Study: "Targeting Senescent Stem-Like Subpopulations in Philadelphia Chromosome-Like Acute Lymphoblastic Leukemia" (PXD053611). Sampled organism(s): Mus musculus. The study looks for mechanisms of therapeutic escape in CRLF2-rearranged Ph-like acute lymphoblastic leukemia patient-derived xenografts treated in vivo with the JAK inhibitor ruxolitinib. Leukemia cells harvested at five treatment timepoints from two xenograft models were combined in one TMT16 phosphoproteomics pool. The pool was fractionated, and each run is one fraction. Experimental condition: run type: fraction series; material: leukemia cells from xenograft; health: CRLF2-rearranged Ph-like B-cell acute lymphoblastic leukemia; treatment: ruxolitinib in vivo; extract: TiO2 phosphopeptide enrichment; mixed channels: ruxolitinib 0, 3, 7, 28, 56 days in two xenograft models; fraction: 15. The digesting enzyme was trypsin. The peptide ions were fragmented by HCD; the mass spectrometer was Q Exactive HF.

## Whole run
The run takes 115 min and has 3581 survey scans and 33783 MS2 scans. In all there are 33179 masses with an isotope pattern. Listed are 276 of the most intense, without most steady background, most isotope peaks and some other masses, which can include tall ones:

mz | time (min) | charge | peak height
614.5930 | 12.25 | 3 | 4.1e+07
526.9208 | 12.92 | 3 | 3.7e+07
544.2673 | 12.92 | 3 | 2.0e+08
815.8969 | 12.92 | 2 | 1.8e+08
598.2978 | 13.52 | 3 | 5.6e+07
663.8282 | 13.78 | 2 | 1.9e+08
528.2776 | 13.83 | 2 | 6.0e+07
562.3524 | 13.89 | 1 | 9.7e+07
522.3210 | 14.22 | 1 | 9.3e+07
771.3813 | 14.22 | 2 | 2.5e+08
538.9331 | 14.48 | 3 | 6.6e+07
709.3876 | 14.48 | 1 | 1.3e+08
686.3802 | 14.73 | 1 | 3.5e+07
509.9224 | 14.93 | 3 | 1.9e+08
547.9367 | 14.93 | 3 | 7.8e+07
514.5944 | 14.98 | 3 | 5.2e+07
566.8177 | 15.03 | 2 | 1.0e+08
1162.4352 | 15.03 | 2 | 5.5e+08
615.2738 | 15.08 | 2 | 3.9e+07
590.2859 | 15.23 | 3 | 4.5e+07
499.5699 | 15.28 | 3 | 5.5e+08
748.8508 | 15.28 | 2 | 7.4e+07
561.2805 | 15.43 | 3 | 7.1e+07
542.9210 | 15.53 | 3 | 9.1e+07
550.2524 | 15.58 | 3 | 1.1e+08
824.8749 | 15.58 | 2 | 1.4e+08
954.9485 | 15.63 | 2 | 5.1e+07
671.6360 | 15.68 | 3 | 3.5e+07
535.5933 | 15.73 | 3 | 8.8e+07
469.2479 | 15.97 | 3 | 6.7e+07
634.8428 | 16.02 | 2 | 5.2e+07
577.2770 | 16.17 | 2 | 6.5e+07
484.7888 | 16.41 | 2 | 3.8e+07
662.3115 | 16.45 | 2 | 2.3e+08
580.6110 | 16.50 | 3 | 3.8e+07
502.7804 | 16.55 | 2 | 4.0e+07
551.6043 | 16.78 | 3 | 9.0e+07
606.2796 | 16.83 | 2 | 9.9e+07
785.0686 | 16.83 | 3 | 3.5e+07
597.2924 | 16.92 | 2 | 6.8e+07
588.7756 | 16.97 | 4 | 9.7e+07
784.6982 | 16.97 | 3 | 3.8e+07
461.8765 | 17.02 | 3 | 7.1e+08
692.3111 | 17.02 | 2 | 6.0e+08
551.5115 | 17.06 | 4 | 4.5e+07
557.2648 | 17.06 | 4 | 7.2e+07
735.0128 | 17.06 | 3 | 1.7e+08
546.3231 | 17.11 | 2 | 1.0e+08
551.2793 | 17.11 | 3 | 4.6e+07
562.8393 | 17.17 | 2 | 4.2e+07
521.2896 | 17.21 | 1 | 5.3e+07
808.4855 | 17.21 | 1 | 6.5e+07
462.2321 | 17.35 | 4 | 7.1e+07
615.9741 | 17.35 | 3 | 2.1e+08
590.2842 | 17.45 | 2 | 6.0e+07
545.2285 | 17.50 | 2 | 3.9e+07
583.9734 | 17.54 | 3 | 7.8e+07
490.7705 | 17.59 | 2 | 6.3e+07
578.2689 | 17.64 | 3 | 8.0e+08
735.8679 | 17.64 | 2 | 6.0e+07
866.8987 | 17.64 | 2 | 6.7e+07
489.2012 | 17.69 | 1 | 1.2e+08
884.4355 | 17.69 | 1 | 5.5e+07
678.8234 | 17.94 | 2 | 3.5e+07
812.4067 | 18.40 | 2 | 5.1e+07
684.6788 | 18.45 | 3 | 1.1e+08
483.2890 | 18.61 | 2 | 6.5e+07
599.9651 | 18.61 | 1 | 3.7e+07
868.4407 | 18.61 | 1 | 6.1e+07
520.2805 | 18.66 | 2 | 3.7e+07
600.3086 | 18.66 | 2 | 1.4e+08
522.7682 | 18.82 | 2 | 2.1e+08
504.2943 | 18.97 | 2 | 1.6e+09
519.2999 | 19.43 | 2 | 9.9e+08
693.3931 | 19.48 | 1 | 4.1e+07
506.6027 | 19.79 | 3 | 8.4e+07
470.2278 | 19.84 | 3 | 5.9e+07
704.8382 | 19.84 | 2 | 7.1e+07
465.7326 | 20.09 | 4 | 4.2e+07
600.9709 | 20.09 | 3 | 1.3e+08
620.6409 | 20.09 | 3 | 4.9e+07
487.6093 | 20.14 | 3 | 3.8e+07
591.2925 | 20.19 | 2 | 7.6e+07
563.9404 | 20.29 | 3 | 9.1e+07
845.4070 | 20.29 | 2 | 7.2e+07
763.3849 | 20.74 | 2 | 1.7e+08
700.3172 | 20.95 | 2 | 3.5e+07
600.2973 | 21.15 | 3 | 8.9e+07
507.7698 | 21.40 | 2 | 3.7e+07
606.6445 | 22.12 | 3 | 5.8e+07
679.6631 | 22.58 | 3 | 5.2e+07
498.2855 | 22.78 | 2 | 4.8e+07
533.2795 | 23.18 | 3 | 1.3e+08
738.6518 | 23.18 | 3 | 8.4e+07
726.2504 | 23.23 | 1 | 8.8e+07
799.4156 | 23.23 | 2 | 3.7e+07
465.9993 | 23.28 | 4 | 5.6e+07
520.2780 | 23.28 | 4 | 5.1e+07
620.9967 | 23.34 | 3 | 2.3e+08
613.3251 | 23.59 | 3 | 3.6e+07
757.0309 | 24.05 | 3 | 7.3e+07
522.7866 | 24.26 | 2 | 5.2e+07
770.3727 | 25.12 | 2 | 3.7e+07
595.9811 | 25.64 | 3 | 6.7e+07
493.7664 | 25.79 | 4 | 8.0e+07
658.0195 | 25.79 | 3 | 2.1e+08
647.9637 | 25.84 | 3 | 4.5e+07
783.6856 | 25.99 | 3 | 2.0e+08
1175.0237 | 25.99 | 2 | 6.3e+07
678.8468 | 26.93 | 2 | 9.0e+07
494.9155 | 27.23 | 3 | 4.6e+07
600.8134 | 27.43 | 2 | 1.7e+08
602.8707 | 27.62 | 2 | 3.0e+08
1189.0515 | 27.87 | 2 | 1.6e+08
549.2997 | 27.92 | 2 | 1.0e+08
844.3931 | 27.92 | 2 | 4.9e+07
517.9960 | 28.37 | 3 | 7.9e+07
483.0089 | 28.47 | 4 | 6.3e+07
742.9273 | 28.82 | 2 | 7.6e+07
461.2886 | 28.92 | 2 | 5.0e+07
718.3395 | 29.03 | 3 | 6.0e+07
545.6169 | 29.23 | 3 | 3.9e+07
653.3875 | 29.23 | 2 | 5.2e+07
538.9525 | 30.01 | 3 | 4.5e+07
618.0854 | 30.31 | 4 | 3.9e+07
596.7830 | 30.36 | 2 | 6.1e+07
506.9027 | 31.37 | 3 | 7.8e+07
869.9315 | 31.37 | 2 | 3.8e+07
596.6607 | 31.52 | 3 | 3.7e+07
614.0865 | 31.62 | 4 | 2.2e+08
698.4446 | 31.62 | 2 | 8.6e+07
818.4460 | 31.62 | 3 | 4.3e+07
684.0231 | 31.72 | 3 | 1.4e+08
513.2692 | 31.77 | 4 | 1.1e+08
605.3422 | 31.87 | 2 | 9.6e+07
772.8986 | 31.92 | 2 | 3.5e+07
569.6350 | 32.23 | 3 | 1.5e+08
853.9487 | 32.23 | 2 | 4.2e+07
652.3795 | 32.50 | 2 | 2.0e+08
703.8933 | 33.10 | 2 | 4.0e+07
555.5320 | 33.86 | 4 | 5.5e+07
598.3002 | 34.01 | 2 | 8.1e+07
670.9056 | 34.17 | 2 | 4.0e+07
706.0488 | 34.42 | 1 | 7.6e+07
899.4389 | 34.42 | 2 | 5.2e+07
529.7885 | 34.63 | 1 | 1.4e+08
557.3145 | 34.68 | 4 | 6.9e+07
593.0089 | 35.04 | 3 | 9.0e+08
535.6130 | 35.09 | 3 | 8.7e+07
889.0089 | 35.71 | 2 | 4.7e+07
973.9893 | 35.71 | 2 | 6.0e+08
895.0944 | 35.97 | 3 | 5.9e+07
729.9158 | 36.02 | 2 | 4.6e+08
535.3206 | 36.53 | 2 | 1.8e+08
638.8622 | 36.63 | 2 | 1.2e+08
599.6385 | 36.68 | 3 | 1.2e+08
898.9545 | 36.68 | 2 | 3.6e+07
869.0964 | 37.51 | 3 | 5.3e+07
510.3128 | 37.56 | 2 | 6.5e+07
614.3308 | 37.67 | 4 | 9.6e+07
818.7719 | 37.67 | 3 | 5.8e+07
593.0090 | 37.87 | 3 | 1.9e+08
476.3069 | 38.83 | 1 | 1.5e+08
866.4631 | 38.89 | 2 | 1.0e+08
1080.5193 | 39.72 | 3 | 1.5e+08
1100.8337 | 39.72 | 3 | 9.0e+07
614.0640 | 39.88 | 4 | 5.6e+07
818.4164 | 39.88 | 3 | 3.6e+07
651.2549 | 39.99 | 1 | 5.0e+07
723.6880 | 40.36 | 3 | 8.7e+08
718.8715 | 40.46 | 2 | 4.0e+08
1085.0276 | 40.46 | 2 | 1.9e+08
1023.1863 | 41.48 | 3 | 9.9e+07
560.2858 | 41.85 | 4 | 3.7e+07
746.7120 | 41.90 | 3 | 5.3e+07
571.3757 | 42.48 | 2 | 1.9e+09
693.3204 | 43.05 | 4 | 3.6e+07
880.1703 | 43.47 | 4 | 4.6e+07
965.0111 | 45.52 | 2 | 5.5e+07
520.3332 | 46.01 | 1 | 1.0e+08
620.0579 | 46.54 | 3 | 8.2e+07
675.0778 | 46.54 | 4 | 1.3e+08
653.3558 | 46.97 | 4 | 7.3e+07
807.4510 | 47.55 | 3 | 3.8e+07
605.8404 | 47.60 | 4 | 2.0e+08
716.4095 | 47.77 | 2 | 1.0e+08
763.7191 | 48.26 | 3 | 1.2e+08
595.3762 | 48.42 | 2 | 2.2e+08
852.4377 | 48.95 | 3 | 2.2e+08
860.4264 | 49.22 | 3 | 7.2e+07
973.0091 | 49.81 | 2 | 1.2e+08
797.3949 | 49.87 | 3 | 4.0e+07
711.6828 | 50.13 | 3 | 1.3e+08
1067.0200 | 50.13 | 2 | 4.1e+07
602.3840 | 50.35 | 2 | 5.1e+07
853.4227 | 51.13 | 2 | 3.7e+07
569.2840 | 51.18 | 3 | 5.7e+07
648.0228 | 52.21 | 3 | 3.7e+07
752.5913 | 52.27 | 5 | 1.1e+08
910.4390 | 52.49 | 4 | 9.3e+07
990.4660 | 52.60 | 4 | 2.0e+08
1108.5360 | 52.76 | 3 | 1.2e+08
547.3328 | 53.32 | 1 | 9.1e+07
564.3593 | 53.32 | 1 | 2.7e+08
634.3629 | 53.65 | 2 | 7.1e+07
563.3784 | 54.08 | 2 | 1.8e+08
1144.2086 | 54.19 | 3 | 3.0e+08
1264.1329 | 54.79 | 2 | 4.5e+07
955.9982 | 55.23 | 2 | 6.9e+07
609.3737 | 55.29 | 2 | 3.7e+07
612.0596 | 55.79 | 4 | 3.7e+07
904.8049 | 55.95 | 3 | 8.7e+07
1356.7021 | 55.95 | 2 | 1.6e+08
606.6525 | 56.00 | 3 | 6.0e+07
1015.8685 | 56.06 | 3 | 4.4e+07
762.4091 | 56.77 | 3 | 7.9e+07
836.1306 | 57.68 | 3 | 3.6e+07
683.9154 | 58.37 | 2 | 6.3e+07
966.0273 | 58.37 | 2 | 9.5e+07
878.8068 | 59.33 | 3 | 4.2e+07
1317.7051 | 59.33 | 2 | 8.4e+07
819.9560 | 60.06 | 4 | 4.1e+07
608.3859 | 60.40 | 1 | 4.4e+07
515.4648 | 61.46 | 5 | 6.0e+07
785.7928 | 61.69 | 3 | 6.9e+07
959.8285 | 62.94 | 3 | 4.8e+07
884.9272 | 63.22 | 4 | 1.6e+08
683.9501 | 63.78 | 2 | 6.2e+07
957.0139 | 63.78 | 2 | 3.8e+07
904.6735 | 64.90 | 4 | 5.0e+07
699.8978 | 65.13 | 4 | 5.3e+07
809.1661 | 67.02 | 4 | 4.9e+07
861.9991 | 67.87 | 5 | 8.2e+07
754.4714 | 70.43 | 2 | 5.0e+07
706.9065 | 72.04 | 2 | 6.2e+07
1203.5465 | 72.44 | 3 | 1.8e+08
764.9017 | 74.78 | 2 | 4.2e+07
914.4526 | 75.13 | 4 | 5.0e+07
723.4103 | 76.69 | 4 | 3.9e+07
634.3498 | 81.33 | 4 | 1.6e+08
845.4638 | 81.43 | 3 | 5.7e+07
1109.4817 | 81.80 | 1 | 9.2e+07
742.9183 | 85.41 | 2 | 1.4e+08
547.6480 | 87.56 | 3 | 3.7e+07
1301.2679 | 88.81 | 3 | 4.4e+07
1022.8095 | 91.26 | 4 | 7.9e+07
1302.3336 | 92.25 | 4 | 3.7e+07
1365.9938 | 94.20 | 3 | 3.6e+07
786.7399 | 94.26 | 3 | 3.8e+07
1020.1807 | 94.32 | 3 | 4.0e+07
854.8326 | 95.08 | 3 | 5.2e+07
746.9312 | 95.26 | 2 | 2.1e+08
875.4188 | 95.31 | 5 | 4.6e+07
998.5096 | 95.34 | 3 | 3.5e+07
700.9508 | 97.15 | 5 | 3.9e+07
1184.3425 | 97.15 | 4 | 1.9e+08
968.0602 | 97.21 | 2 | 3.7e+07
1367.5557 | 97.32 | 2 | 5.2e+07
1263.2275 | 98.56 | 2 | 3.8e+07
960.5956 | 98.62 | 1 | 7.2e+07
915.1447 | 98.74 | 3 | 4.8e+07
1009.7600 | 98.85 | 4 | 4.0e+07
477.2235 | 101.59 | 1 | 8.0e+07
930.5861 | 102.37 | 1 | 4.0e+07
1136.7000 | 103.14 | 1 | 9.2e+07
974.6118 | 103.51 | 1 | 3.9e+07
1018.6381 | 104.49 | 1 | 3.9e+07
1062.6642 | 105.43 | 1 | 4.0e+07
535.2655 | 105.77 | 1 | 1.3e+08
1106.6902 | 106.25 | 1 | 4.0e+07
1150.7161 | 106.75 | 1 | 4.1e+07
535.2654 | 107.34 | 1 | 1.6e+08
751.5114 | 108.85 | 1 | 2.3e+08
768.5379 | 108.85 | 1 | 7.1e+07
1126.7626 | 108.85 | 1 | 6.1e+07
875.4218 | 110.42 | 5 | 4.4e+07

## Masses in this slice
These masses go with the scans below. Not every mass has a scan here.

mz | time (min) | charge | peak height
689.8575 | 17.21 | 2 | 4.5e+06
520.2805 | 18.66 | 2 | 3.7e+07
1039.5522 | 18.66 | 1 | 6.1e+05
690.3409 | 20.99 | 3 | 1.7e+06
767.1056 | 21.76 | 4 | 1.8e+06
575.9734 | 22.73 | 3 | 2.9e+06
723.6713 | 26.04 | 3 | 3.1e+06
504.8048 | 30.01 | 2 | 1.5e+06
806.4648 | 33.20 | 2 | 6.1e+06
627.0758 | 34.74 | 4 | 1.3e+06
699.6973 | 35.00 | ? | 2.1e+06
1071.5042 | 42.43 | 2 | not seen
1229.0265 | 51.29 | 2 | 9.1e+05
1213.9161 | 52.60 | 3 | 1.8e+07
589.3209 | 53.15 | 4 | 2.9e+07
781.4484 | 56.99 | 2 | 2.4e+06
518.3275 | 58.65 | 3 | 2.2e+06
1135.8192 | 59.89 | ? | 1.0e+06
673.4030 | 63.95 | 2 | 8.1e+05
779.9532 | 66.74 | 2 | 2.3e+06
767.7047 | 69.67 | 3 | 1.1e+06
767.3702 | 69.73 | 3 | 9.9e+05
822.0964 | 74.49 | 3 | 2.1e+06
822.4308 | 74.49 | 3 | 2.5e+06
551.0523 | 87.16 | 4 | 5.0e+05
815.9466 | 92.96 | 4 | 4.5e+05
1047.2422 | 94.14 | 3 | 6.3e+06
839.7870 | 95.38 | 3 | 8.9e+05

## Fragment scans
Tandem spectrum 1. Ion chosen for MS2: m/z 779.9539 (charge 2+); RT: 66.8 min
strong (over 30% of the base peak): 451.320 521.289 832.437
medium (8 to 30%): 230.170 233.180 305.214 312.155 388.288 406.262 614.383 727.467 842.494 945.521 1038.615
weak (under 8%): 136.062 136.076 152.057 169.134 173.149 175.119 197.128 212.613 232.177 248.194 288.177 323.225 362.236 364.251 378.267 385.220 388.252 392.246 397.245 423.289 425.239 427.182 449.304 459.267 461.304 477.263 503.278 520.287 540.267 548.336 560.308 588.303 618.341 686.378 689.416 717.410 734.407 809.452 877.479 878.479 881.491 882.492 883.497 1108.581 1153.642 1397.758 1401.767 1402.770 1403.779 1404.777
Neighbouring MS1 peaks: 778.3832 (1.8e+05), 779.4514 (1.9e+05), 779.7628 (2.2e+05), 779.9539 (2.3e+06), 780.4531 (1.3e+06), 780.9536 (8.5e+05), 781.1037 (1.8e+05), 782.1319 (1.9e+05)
Fragment annotation:
y1	451.320
y2	614.383
y3	727.467
y4	842.494
y6	1038.615
y7	1153.642
b1	406.262
b2	521.289
b3	618.341
b4	717.410
b5	832.437
b6	945.521
b7	1108.581
b2-H2O	503.278
a1	378.267
a4	689.416
int. PV-CO	169.134
int. PV	197.128
int. DPV	312.155
int. PVDI	425.239
int. DPVD	427.182
int. PVDIY	588.303
Y immonium	136.076
intact tag	305.214
Candidates:
* (tmtpro)-TDPVDIYK(tmtpro) (confidence 0.99)

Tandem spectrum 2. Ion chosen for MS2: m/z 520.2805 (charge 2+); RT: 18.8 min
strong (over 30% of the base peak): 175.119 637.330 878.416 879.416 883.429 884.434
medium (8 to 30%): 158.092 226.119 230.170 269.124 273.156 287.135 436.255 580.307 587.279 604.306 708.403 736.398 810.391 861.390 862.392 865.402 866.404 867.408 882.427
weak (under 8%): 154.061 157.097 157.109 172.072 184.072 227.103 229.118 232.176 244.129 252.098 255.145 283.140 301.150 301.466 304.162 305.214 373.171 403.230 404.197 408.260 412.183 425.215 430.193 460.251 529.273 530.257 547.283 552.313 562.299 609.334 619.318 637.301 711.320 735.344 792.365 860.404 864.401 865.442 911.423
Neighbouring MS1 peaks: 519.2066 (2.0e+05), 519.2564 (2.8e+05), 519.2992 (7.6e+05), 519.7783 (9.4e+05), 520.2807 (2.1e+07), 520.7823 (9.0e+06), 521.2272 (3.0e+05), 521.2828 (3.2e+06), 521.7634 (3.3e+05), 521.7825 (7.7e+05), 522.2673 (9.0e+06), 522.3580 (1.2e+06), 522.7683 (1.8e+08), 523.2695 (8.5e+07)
Fragment annotation:
y1	175.119
y2	304.162
y3	403.230
y4	460.251
y5	547.283
y6	604.306
b1	436.255
b3	580.307
b4	637.330
b5	736.398
b6	865.442
y1-H2O	157.109
y1-NH3	158.092
y2-NH3	287.135
y5-H2O	529.273
y5-NH3	530.257
y6-NH3	587.279
b3-H2O	562.299
b4-H2O	619.318
a1	408.260
a3	552.313
a4	609.334
a5	708.403
int. SGV-H2O	226.119
int. SGV	244.129
int. GSGV	301.150
int. SGVE	373.171
intact tag	305.214
Candidates:
* (tmtpro)-MGSGVER (confidence 0.99)

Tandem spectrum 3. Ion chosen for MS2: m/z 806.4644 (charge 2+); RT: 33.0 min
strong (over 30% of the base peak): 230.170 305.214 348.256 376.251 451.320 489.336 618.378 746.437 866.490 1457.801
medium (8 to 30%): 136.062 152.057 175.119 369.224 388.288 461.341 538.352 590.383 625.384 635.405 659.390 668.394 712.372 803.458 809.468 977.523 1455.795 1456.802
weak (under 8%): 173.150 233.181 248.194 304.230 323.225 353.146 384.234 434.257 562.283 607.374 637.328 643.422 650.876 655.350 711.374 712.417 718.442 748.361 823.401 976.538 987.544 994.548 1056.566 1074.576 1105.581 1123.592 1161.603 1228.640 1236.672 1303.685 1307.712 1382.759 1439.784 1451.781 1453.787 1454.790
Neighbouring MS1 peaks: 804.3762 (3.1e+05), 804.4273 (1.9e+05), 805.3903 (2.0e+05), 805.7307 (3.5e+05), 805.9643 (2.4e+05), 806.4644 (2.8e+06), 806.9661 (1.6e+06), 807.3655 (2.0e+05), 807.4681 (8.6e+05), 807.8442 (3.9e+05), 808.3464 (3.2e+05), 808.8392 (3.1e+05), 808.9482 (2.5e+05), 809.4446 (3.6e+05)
Fragment annotation:
y1	451.320
y2	538.352
y3	625.384
y4	712.417
y5	809.468
y6	866.490
y7	994.548
y8	1123.592
y9	1236.672
b1	376.251
b2	489.336
b3	618.378
b4	746.437
b5	803.458
b7	987.544
b8	1074.576
b9	1161.603
y3-H2O	607.374
y7-H2O	976.538
y7-NH3	977.523
y8-H2O	1105.581
b8-H2O	1056.566
a1	348.256
a2	461.341
a3	590.383
a4	718.442
intact tag	305.214
Candidates:
* (tmtpro)-ALEQGPSSSK(tmtpro) (confidence 0.99)

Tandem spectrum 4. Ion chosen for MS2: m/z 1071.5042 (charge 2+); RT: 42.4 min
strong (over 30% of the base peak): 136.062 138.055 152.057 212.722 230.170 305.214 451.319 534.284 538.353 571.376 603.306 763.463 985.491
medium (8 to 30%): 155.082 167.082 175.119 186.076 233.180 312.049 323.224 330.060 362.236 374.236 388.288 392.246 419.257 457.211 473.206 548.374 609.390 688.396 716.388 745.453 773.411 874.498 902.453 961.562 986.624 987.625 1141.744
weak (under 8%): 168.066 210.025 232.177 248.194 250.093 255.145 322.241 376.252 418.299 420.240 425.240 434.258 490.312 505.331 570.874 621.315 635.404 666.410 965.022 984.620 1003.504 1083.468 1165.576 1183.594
Fragment annotation:
y1	451.319
y2	538.353
y3	609.390
y4	666.410
y5	763.463
y7	961.562
b1	362.236
b2	419.257
b3	534.284
y5-H2O	745.453
b4-H3PO4	603.306
b5-H3PO4	716.388
b6-H3PO4	773.411
b7-H3PO4	902.453
b8-H3PO4	1083.468
intact tag	305.214
Candidates:
* (tmtpro)-GGDS(ph)IGET(ph)PTPGASK(tmtpro) (confidence 0.90)
* (tmtpro)-GGDS(ph)IGETPT(ph)PGASK(tmtpro) (confidence 0.10)
The site of the modification is ambiguous.

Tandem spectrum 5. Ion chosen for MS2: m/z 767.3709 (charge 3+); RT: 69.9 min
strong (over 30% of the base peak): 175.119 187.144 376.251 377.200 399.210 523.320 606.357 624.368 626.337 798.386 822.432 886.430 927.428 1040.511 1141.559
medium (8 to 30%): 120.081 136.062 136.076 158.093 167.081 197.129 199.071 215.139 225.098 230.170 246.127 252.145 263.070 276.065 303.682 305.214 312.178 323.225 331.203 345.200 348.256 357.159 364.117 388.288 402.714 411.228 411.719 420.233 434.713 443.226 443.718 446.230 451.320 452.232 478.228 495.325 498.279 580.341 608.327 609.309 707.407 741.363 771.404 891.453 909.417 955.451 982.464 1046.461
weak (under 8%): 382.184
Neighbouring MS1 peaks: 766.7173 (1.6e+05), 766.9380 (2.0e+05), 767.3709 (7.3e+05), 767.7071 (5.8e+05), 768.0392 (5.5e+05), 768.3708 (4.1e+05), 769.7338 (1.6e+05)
Fragment annotation:
y1	175.119
y2	312.178
y3	399.210
y4	498.279
y5	626.337
y6	741.363
y7	798.386
y8	927.428
y9	1040.511
y10	1141.559
b1	376.251
b2	523.320
b3	624.368
b4	771.404
b5	886.430
b6	1046.461
y1-NH3	158.093
y3-NH3	382.184
y5-H2O	608.327
y5-NH3	609.309
y8-H2O	909.417
b3-H2O	606.357
b4-CH4SO	707.407
b5-CH4SO	822.432
b6-CH4SO	982.464
a1	348.256
a2	495.325
int. IT-CO	187.144
int. IT-H2O	197.129
int. IT	215.139
int. SH	225.098
int. M(ox)D	263.070
int. DC(cam)	276.065
int. TM(ox)D	364.117
F immonium	120.081
intact tag	305.214
Candidates:
* (tmtpro)-AFTM(ox)DC(cam)ITLEGDQVSHR (confidence 0.99)

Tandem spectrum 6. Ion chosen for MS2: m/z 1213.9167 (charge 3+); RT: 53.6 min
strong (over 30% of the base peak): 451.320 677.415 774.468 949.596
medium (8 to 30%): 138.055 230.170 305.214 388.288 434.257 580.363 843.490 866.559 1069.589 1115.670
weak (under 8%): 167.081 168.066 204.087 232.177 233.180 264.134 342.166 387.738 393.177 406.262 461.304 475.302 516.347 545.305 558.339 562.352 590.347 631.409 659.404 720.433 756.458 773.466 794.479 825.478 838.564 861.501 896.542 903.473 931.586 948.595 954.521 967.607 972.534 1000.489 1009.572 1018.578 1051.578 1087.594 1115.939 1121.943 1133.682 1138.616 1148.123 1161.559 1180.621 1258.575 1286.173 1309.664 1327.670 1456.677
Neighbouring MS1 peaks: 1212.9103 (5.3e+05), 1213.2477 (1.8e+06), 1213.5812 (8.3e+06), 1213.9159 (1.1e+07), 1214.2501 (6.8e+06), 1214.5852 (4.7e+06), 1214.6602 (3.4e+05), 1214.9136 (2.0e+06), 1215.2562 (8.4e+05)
Fragment annotation: no ion series assigned
Candidates: unassigned

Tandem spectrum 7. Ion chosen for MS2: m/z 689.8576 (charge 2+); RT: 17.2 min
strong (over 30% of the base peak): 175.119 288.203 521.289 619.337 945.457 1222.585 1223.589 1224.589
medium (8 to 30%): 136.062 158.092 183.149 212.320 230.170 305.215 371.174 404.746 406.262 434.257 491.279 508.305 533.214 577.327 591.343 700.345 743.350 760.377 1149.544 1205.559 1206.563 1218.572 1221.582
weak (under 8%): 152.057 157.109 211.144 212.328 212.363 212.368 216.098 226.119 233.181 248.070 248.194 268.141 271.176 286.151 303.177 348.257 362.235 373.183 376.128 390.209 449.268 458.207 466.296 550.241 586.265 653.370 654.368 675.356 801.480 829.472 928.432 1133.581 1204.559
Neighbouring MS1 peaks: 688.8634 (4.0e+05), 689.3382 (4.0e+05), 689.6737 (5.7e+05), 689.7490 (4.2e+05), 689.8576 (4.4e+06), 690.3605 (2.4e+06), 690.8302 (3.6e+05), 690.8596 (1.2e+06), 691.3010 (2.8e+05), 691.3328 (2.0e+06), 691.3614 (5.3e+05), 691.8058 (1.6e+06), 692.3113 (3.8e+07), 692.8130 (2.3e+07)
Fragment annotation:
y1	175.119
y2	303.177
y3	390.209
y4	550.241
y6	760.377
y8	945.457
b1	434.257
b2	491.279
b3	619.337
b5	829.472
y1-H2O	157.109
y1-NH3	158.092
y2-NH3	286.151
y3-NH3	373.183
y4-NH3	533.214
y6-NH3	743.350
y8-NH3	928.432
a1	406.262
a3	591.343
a5	801.480
int. PIC(cam)	371.174
int. C(cam)SQ	376.128
int. PIC(cam)S	458.207
int. PIC(cam)SQ	586.265
intact tag	305.215
Candidates:
* (tmtpro)-EGQPIC(cam)SQR (confidence 0.99)

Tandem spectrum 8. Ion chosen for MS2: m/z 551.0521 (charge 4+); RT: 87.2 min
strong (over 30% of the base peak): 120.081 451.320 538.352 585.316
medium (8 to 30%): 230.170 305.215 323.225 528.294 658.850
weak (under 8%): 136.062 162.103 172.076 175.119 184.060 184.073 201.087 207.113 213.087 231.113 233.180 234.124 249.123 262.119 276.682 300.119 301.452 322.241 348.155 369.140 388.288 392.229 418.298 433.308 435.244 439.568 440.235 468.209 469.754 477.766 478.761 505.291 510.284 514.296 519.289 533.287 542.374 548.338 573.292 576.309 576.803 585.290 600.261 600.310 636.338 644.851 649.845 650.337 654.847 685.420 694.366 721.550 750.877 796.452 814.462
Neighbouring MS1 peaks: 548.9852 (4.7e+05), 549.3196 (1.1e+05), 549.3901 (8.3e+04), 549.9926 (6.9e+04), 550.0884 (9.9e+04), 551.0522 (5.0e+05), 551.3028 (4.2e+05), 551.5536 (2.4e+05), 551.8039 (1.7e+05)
Fragment annotation:
y1	451.320
y2	538.352
y3	685.420
y4	814.462
b1	433.308
b5²⁺	435.244
b6²⁺	478.761
b7²⁺	528.294
b8²⁺	585.316
b9²⁺	658.850
b9³⁺	439.568
b10²⁺	694.366
y4-H2O	796.452
b2-H2O²⁺	276.682
b6-H2O²⁺	469.754
b7-H2O²⁺	519.289
b8-H2O²⁺	576.309
b8-NH3²⁺	576.803
b9-H2O²⁺	649.845
b9-NH3²⁺	650.337
a2	542.374
int. AE	201.087
int. PD	213.087
int. NF-CO	234.124
int. NF	262.119
int. PDS	300.119
int. FAE	348.155
int. PDSSVN	600.261
F immonium	120.081
intact tag	305.215
Candidates:
* (tmtpro)-KHPDSSVNFAEFSK(tmtpro) (confidence 0.75)
* K(tmtpro)HPDSSVNFAEFSK(tmtpro) (confidence 0.20)
The site of the modification is ambiguous.

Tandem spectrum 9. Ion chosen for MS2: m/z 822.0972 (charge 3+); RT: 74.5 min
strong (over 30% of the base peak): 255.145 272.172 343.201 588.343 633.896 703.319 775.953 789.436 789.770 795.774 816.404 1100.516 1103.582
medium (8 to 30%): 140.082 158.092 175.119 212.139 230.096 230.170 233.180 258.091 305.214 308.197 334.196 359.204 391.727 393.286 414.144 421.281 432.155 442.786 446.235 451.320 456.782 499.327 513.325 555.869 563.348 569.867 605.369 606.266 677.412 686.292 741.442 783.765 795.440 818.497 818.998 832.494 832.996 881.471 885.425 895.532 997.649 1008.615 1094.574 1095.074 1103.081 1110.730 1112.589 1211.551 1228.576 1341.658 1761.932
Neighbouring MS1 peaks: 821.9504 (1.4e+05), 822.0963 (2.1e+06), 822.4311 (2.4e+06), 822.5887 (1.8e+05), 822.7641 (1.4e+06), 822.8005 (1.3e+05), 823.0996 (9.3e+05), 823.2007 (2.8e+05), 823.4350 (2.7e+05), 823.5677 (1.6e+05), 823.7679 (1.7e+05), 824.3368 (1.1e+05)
Fragment annotation:
y1	175.119
y2	272.172
y3	359.204
y4	446.235
y5	606.266
y6	703.319
y7	816.404
b3	605.369
b6²⁺	456.782
b7²⁺	513.325
b8²⁺	569.867
b9²⁺	633.896
b10²⁺	677.412
b11²⁺	741.442
y1-NH3	158.092
y2-NH3	255.145
y6-NH3	686.292
y8-H3PO4	885.425
y10-H3PO4	1100.516
y11-H3PO4	1228.576
y12-H3PO4	1341.658
b3-NH3	588.343
b4-NH3²⁺	343.201
b5-NH3²⁺	391.727
b6-NH3	895.532
b7-NH3	1008.615
b12-H3PO4²⁺	775.953
b13-H3PO4²⁺	832.494
precursor-H3PO4³⁺	789.436
int. PC(cam)-CO	230.096
int. PC(cam)	258.091
int. PPL	308.197
int. PPLI	421.281
int. PC(cam)SS	432.155
intact tag	305.214
precursor-H3PO4³⁺ M+1	789.770
b13-H3PO4²⁺ M+1	832.996
Candidates:
* (tmtpro)-GSRPPLILQSQS(ph)LPC(cam)SSPR (confidence 0.99)

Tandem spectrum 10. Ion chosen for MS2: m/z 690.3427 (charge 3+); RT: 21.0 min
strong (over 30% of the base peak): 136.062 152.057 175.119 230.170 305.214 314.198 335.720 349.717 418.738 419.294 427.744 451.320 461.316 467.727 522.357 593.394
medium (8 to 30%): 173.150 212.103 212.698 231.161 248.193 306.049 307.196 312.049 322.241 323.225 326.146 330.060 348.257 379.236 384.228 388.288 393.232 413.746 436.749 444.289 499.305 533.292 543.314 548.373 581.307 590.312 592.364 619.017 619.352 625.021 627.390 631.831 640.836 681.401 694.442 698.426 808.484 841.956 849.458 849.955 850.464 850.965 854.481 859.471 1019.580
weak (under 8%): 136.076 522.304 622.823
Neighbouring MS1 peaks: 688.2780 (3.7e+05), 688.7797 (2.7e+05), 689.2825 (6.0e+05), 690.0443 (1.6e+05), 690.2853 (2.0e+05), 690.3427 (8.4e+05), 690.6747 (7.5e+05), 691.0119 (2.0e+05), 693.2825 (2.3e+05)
Fragment annotation:
y1	451.320
y2	522.357
y3	593.394
y4	694.442
y5	808.484
y7	1019.580
b1	461.316
b1²⁺	231.161
b3-H3PO4	627.390
b3-H3PO4²⁺	314.198
b4-H3PO4	698.426
b4-H3PO4²⁺	349.717
b5-H3PO4²⁺	393.232
int. PNN	326.146
intact tag	305.214
Candidates:
* (tmtpro)-RPS(ph)ASS(ph)PNNTAAK(tmtpro) (confidence 0.98)

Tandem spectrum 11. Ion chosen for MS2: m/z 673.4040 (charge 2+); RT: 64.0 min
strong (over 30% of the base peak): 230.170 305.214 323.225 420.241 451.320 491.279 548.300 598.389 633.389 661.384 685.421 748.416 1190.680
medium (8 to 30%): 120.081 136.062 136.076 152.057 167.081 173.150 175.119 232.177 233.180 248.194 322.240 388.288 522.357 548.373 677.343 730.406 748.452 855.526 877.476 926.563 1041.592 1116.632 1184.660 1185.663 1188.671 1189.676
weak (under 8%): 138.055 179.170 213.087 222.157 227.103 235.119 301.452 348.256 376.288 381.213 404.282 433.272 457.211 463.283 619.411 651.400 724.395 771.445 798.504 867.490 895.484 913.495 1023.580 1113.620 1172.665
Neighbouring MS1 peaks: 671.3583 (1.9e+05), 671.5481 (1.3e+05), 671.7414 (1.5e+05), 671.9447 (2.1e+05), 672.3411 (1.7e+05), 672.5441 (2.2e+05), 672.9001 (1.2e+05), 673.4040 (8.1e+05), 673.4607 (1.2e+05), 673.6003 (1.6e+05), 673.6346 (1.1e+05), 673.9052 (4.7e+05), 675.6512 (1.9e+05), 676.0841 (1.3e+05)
Fragment annotation:
y1	451.320
y2	598.389
y3	685.421
y4	798.504
y5	855.526
y6	926.563
b1	420.241
b2	491.279
b3	548.300
b4	661.384
b5	748.416
b6	895.484
b5-H2O	730.406
b6-H2O	877.476
a2	463.283
a4	633.389
a6	867.490
F immonium	120.081
intact tag	305.214
Candidates:
* (tmtpro)-DAGLSFK(tmtpro) (confidence 0.99)

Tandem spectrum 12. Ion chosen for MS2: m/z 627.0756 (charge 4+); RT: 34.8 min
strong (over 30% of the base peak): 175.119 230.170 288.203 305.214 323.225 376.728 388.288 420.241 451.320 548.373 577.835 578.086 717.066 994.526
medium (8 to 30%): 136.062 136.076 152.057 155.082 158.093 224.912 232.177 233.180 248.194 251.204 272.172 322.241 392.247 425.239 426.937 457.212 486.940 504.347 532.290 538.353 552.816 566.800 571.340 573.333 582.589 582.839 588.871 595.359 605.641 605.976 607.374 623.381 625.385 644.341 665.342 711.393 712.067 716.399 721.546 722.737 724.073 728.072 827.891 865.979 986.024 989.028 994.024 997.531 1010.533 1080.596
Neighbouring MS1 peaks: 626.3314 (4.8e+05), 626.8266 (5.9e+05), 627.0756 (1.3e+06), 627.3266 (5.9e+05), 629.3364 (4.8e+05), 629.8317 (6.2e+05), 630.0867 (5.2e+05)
Fragment annotation:
y1	451.320
y2	538.353
b1	420.241
b4	665.342
b7²⁺	532.290
y3-H3PO4	607.374
y5-H3PO4²⁺	588.871
b8-H3PO4²⁺	566.800
a1	392.247
intact tag	305.214
Candidates:
* (tmtpro)-DTSGLERS(ph)HK(tmtpro)S(ph)SK(tmtpro) at M+1 (confidence 0.55)

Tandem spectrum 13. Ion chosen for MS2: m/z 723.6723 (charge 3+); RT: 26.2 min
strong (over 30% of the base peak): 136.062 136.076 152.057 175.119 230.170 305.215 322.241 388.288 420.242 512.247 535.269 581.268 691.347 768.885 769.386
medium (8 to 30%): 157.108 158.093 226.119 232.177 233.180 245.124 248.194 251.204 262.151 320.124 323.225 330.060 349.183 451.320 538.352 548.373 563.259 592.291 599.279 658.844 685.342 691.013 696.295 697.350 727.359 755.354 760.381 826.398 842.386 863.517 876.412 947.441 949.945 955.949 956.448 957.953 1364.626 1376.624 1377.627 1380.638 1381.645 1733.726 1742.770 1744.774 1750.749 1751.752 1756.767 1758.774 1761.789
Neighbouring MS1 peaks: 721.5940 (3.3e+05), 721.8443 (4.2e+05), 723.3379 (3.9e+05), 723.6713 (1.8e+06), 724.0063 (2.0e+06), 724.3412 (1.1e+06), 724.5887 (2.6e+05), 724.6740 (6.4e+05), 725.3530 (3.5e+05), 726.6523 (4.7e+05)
Fragment annotation:
y1	175.119
y2	262.151
y3	349.183
y4	512.247
b1	420.242
b2	535.269
b3	592.291
b4	755.354
b5	842.386
y1-H2O	157.108
y1-NH3	158.093
y2-NH3	245.124
y5-H3PO4	581.268
y6-H3PO4	696.295
y9-H3PO4²⁺	658.844
y11-H3PO4²⁺	768.885
y12-H3PO4²⁺	826.398
a4	727.359
precursor-H3PO4³⁺	691.013
Y immonium	136.076
intact tag	305.215
precursor-H3PO4³⁺ M+1	691.347
y11-H3PO4²⁺ M+1	769.386
Candidates:
* (tmtpro)-DDGYSTK(tmtpro)DS(ph)YSSR (confidence 0.80)
* (tmtpro)-DDGYST(ph)K(tmtpro)DSYSSR (confidence 0.15)
The site of the modification is ambiguous.

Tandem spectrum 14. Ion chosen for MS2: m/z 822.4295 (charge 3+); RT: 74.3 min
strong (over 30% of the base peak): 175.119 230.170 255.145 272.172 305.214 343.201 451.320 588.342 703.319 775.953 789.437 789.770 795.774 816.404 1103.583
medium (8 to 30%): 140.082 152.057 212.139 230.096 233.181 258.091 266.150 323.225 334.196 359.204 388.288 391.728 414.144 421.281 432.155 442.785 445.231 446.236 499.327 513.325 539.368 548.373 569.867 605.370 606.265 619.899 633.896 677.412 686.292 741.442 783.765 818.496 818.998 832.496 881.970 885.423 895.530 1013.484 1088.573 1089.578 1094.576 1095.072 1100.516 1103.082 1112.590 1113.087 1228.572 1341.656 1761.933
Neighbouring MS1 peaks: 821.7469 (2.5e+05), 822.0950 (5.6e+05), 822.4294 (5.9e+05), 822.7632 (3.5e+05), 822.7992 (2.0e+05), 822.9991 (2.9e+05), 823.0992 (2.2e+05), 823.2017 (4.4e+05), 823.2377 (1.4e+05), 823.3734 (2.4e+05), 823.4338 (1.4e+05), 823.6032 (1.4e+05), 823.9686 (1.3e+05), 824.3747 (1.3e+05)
Fragment annotation:
y1	175.119
y2	272.172
y3	359.204
y4	446.236
y5	606.265
y6	703.319
y7	816.404
b3	605.370
b7²⁺	513.325
b8²⁺	569.867
b9²⁺	633.896
b10²⁺	677.412
b11²⁺	741.442
y2-NH3	255.145
y6-NH3	686.292
y8-H3PO4	885.423
y9-H3PO4	1013.484
y10-H3PO4	1100.516
y11-H3PO4	1228.572
y12-H3PO4	1341.656
b3-NH3	588.342
b4-NH3²⁺	343.201
b5-NH3²⁺	391.728
b6-NH3	895.530
b12-H3PO4²⁺	775.953
b13-H3PO4²⁺	832.496
precursor-H3PO4³⁺	789.437
int. PC(cam)-CO	230.096
int. PC(cam)	258.091
int. PPLI	421.281
int. PC(cam)SS	432.155
intact tag	305.214
precursor-H3PO4³⁺ M+1	789.770
Candidates:
* (tmtpro)-GSRPPLILQSQS(ph)LPC(cam)SSPR at M+1 (confidence 0.99)

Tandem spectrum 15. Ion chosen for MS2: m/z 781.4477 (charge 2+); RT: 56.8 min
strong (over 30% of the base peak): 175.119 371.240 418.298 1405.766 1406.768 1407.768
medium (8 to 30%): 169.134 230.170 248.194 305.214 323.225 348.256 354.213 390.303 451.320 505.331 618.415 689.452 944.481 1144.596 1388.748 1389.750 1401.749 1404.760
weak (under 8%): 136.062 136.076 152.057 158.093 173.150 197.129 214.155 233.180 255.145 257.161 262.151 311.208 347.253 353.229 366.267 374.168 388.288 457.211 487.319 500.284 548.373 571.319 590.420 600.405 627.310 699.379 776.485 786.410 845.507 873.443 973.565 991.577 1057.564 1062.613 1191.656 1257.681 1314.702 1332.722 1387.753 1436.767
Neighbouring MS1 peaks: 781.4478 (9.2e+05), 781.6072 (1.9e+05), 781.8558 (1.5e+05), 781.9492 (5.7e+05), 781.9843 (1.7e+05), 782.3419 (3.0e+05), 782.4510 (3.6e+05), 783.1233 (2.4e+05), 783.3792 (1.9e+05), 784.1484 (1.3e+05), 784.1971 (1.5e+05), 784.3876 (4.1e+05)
Fragment annotation:
y1	175.119
y3	371.240
y4	500.284
y5	571.319
y6	699.379
y7	786.410
y8	873.443
y9	944.481
y10	1057.564
y11	1144.596
b1	418.298
b2	505.331
b3	618.415
b4	689.452
b5	776.485
b7	991.577
b8	1062.613
b9	1191.656
y1-NH3	158.093
y2-NH3	257.161
y3-H2O	353.229
y3-NH3	354.213
b2-H2O	487.319
b3-H2O	600.405
b6-H2O	845.507
b7-H2O	973.565
a1	390.303
a3	590.420
int. PV-CO	169.134
int. PV	197.129
int. ASSQ	374.168
intact tag	305.214
Candidates:
* (tmtpro)-ISLASSQAEPVR (confidence 0.99)

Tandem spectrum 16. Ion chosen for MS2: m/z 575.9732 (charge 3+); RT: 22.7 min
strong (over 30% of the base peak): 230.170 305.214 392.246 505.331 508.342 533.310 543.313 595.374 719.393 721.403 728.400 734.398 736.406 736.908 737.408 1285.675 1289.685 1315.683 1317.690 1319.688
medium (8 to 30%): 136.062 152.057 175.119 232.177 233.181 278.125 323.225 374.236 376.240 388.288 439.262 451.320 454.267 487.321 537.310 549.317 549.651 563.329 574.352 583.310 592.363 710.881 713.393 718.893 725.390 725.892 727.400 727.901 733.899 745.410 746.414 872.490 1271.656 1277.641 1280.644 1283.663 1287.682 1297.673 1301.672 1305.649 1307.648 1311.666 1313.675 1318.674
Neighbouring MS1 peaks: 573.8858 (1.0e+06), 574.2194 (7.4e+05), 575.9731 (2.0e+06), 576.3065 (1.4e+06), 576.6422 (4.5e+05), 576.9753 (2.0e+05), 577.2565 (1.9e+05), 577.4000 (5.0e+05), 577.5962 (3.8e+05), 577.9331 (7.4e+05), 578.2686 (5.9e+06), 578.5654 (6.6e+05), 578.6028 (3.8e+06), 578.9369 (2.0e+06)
Fragment annotation:
y1	451.320
y2	508.342
y3	595.374
y4²⁺	376.240
b1	392.246
b2	505.331
b3	592.363
b4	721.403
y6-H3PO4²⁺	454.267
b2-H2O	487.321
b3-H2O	574.352
precursor-H3PO4³⁺	543.313
intact tag	305.214
Candidates:
* (tmtpro)-SISESS(ph)RSGK(tmtpro) (confidence 0.70)
* (tmtpro)-SISES(ph)SRSGK(tmtpro) (confidence 0.25)
The site of the modification is ambiguous.

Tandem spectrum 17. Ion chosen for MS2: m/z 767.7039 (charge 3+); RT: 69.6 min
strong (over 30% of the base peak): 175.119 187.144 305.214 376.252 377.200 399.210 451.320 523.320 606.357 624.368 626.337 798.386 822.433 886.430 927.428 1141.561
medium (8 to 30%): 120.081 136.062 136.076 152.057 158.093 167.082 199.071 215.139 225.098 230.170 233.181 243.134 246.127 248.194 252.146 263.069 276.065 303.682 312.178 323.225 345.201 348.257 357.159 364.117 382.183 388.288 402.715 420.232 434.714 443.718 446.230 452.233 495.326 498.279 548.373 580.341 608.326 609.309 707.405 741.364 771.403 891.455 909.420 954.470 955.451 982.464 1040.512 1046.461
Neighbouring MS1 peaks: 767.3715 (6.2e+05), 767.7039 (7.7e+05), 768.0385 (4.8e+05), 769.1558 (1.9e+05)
Fragment annotation:
y1	175.119
y2	312.178
y3	399.210
y4	498.279
y5	626.337
y6	741.364
y7	798.386
y8	927.428
y9	1040.512
y10	1141.561
b1	376.252
b2	523.320
b3	624.368
b4	771.403
b5	886.430
b6	1046.461
y1-NH3	158.093
y3-NH3	382.183
y5-H2O	608.326
y5-NH3	609.309
y8-H2O	909.420
b3-H2O	606.357
b4-CH4SO	707.405
b5-CH4SO	822.433
b6-CH4SO	982.464
a1	348.257
a2	495.326
int. IT-CO	187.144
int. IT	215.139
int. SH	225.098
int. LE	243.134
int. M(ox)D	263.069
int. DC(cam)	276.065
int. TM(ox)D	364.117
F immonium	120.081
intact tag	305.214
Candidates:
* (tmtpro)-AFTM(ox)DC(cam)ITLEGDQVSHR at M+1 (confidence 0.99)

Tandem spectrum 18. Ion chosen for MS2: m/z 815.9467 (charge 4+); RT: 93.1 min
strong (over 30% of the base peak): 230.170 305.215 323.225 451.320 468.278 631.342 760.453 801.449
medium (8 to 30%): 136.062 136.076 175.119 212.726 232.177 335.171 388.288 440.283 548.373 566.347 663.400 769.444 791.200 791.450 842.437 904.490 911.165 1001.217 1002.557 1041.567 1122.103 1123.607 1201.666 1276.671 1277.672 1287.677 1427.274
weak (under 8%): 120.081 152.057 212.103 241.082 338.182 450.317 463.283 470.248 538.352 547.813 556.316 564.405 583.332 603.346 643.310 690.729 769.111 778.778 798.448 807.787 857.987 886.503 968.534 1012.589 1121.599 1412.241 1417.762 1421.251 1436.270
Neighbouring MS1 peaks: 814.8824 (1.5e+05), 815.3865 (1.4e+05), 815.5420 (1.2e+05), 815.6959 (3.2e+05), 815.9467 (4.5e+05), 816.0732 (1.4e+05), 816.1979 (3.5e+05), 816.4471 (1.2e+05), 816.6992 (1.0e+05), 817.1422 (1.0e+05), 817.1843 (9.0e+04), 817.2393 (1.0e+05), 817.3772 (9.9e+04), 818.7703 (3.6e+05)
Fragment annotation:
y1	451.320
y2	566.347
y3	663.400
y4	760.453
b1	468.278
b2	631.342
b5	842.437
y8-H3PO4²⁺	547.813
b20-H3PO4²⁺	1201.666
a1	440.283
a2	603.346
precursor-H3PO4⁴⁺	791.200
int. PGG	212.103
Y immonium	136.076
intact tag	305.215
precursor-H3PO4⁴⁺ M+1	791.450
Candidates:
* (tmtpro)-YYPGGPPTPRPLLPTRPPAS(ph)PPDK(tmtpro) at M+1 (confidence 0.65)
* (tmtpro)-YYPGGPPT(ph)PRPLLPTRPPASPPDK(tmtpro) at M+1 (confidence 0.15)
* (tmtpro)-YYPGGPPTPRPLLPT(ph)RPPASPPDK(tmtpro) at M+1 (confidence 0.05)
The site of the modification is ambiguous.

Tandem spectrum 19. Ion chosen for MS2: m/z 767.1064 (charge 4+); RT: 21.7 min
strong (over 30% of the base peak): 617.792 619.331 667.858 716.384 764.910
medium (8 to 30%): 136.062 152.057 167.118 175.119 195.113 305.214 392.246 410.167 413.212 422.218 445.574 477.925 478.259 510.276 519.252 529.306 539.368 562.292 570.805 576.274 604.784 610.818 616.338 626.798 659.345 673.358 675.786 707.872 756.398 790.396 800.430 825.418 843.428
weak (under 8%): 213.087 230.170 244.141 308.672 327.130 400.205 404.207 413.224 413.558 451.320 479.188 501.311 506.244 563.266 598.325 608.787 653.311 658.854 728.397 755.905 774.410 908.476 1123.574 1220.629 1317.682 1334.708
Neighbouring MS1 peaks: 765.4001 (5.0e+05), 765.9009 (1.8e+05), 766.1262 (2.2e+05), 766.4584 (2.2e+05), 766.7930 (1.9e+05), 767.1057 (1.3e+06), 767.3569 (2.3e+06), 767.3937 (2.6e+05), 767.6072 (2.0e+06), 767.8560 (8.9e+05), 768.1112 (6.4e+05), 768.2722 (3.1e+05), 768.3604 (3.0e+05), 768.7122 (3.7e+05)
Fragment annotation:
y1	175.119
b1	392.246
b2	529.306
b3	616.338
b3²⁺	308.672
b4	673.358
b5	774.410
y2-H3PO4	244.141
y7-H3PO4	790.396
y10-H3PO4²⁺	570.805
y11-H3PO4²⁺	619.331
y12-H3PO4	1334.708
y12-H3PO4²⁺	667.858
y13-H3PO4²⁺	716.384
y14-H3PO4²⁺	764.910
y15-H3PO4²⁺	800.430
b3-H2O	598.325
b5-H2O	756.398
b6-H3PO4	843.428
b6-H3PO4²⁺	422.218
b10-H2O²⁺	675.786
a2	501.311
int. PP-CO	167.118
int. PP	195.113
int. PD	213.087
int. PDN	327.130
intact tag	305.214
Candidates:
* (tmtpro)-SHSGTS(ph)PDNTAPPPPPPRPQPSHS(ph)R (confidence 0.80)
* (tmtpro)-SHSGTS(ph)PDNTAPPPPPPRPQPS(ph)HSR (confidence 0.15)
The site of the modification is ambiguous.

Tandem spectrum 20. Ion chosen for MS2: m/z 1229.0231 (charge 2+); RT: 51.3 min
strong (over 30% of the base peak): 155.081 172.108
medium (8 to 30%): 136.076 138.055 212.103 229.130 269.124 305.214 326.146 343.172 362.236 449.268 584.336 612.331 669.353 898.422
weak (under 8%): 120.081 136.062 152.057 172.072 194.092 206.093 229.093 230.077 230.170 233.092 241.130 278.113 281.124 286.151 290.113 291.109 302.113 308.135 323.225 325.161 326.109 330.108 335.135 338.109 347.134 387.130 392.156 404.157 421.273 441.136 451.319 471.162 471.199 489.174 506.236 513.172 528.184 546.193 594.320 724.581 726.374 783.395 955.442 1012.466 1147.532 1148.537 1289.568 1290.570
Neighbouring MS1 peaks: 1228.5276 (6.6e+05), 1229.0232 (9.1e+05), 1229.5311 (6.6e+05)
Fragment annotation:
b1	362.236
b2	449.268
b3	612.331
b4	669.353
b5	726.374
b6	783.395
b7	898.422
b8	955.442
b9	1012.466
b11	1289.568
y2-H2O	155.081
y3-H2O	212.103
y4-H2O	269.124
b3-H2O	594.320
a2	421.273
a3	584.336
int. GGG	172.072
int. GGN	229.093
int. GGD	230.077
int. YGG	278.113
int. GYN	335.135
int. GGYN	392.156
F immonium	120.081
Y immonium	136.076
intact tag	305.214
b11 M+1	1290.570
Candidates:
* (tmtpro)-GSYGGGDGGYNGFGGDGGNYGGGPG (confidence 0.90)

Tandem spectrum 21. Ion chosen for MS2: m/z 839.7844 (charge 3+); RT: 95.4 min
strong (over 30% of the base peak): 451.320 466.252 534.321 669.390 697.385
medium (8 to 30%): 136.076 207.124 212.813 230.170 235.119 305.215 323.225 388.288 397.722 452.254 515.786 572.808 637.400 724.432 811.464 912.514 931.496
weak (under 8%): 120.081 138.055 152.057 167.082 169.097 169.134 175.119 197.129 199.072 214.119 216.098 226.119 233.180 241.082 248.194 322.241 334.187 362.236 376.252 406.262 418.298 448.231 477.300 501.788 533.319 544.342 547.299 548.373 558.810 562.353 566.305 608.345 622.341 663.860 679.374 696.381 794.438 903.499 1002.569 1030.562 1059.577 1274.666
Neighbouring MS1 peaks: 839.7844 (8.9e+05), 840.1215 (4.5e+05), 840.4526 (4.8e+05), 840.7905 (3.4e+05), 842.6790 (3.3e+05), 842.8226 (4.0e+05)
Fragment annotation:
y1	451.320
y2	637.400
y3	724.432
y4	811.464
y5	912.514
y6	1059.577
y8	1274.666
b1	406.262
b2	477.300
b3	534.321
b4	697.385
b5	794.438
b6	931.496
b6²⁺	466.252
b7	1030.562
b7²⁺	515.786
b8²⁺	572.808
b9²⁺	622.341
y4-NH3²⁺	397.722
b4-H2O	679.374
b10-H2O²⁺	663.860
a4	669.390
a6	903.499
a7	1002.569
int. PH-CO	207.124
int. VN	214.119
int. TN	216.098
int. PH	235.119
int. PHV	334.187
int. PHVN	448.231
int. PHVNV	547.299
F immonium	120.081
Y immonium	136.076
intact tag	305.215
Candidates:
* (tmtpro)-TAGYPHVNVTNFTSSWK(tmtpro) (confidence 0.99)

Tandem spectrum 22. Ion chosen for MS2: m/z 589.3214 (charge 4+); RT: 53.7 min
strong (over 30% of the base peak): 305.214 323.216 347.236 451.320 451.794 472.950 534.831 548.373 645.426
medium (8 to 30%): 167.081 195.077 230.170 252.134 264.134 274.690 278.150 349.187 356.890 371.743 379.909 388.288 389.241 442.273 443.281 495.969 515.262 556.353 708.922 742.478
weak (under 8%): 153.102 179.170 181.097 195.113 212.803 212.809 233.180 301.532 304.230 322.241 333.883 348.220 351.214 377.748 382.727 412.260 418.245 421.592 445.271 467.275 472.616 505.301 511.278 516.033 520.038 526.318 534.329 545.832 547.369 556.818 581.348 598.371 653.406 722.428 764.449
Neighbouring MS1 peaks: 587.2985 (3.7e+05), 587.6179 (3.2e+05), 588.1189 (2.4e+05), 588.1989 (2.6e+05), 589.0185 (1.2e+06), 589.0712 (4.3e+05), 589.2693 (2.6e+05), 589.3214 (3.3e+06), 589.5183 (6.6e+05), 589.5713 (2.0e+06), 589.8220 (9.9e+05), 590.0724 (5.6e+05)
Fragment annotation: no ion series assigned
Candidates: no confident match

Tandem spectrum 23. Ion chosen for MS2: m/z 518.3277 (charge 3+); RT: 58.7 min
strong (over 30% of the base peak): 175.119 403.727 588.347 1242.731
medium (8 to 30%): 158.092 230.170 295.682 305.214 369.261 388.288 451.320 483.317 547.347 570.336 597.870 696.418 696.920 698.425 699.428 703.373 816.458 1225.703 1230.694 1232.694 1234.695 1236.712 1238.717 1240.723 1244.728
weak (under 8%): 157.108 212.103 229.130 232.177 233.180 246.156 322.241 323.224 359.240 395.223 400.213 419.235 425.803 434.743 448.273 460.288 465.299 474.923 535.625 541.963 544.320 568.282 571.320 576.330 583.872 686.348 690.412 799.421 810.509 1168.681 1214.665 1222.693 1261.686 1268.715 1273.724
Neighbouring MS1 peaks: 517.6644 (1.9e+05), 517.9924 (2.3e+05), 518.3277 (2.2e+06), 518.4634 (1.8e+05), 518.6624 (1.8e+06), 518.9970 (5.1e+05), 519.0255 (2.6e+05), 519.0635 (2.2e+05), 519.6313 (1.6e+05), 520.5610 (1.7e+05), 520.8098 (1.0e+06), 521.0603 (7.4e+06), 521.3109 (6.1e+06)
Fragment annotation:
y1	175.119
y2	246.156
y3	359.240
y4	460.288
y5	588.347
y6	703.373
y7	816.458
b1²⁺	369.261
b2²⁺	425.803
b3²⁺	483.317
b4²⁺	547.347
b5²⁺	597.870
y1-H2O	157.108
y1-NH3	158.092
y2-NH3	229.130
y5-H2O	570.336
y5-NH3	571.320
y6-NH3	686.348
intact tag	305.214
Candidates:
* (tmtpro)-K(tmtpro)LDQTIAR (confidence 0.99)

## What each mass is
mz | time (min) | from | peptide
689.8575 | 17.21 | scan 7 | (tmtpro)-EGQPIC(cam)SQR
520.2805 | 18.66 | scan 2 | (tmtpro)-MGSGVER
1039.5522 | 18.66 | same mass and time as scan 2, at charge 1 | (tmtpro)-MGSGVER
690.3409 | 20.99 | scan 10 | (tmtpro)-RPS(ph)ASS(ph)PNNTAAK(tmtpro)
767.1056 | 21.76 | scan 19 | (tmtpro)-SHSGTS(ph)PDNTAPPPPPPRPQPSHS(ph)R (site uncertain)
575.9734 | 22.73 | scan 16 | (tmtpro)-SISESS(ph)RSGK(tmtpro) (site uncertain)
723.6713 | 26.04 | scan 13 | (tmtpro)-DDGYSTK(tmtpro)DS(ph)YSSR (site uncertain)
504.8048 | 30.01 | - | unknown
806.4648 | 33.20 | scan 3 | (tmtpro)-ALEQGPSSSK(tmtpro)
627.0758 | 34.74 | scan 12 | (tmtpro)-DTSGLERS(ph)HK(tmtpro)S(ph)SK(tmtpro) at M+1 (uncertain)
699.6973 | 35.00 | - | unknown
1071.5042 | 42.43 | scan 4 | (tmtpro)-GGDS(ph)IGET(ph)PTPGASK(tmtpro) (site uncertain)
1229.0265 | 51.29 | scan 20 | (tmtpro)-GSYGGGDGGYNGFGGDGGNYGGGPG
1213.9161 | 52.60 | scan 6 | unknown
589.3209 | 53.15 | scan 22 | unknown
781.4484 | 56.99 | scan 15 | (tmtpro)-ISLASSQAEPVR
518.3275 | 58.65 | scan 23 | (tmtpro)-K(tmtpro)LDQTIAR
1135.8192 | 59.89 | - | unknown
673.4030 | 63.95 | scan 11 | (tmtpro)-DAGLSFK(tmtpro)
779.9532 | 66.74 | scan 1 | (tmtpro)-TDPVDIYK(tmtpro)
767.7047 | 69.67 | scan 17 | (tmtpro)-AFTM(ox)DC(cam)ITLEGDQVSHR at M+1
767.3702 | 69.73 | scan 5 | (tmtpro)-AFTM(ox)DC(cam)ITLEGDQVSHR
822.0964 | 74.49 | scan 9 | (tmtpro)-GSRPPLILQSQS(ph)LPC(cam)SSPR
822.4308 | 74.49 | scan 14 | (tmtpro)-GSRPPLILQSQS(ph)LPC(cam)SSPR at M+1
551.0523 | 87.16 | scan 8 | (tmtpro)-KHPDSSVNFAEFSK(tmtpro) (site uncertain)
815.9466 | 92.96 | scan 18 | (tmtpro)-YYPGGPPTPRPLLPTRPPAS(ph)PPDK(tmtpro) at M+1 (site uncertain)
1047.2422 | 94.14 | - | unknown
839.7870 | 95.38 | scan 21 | (tmtpro)-TAGYPHVNVTNFTSSWK(tmtpro)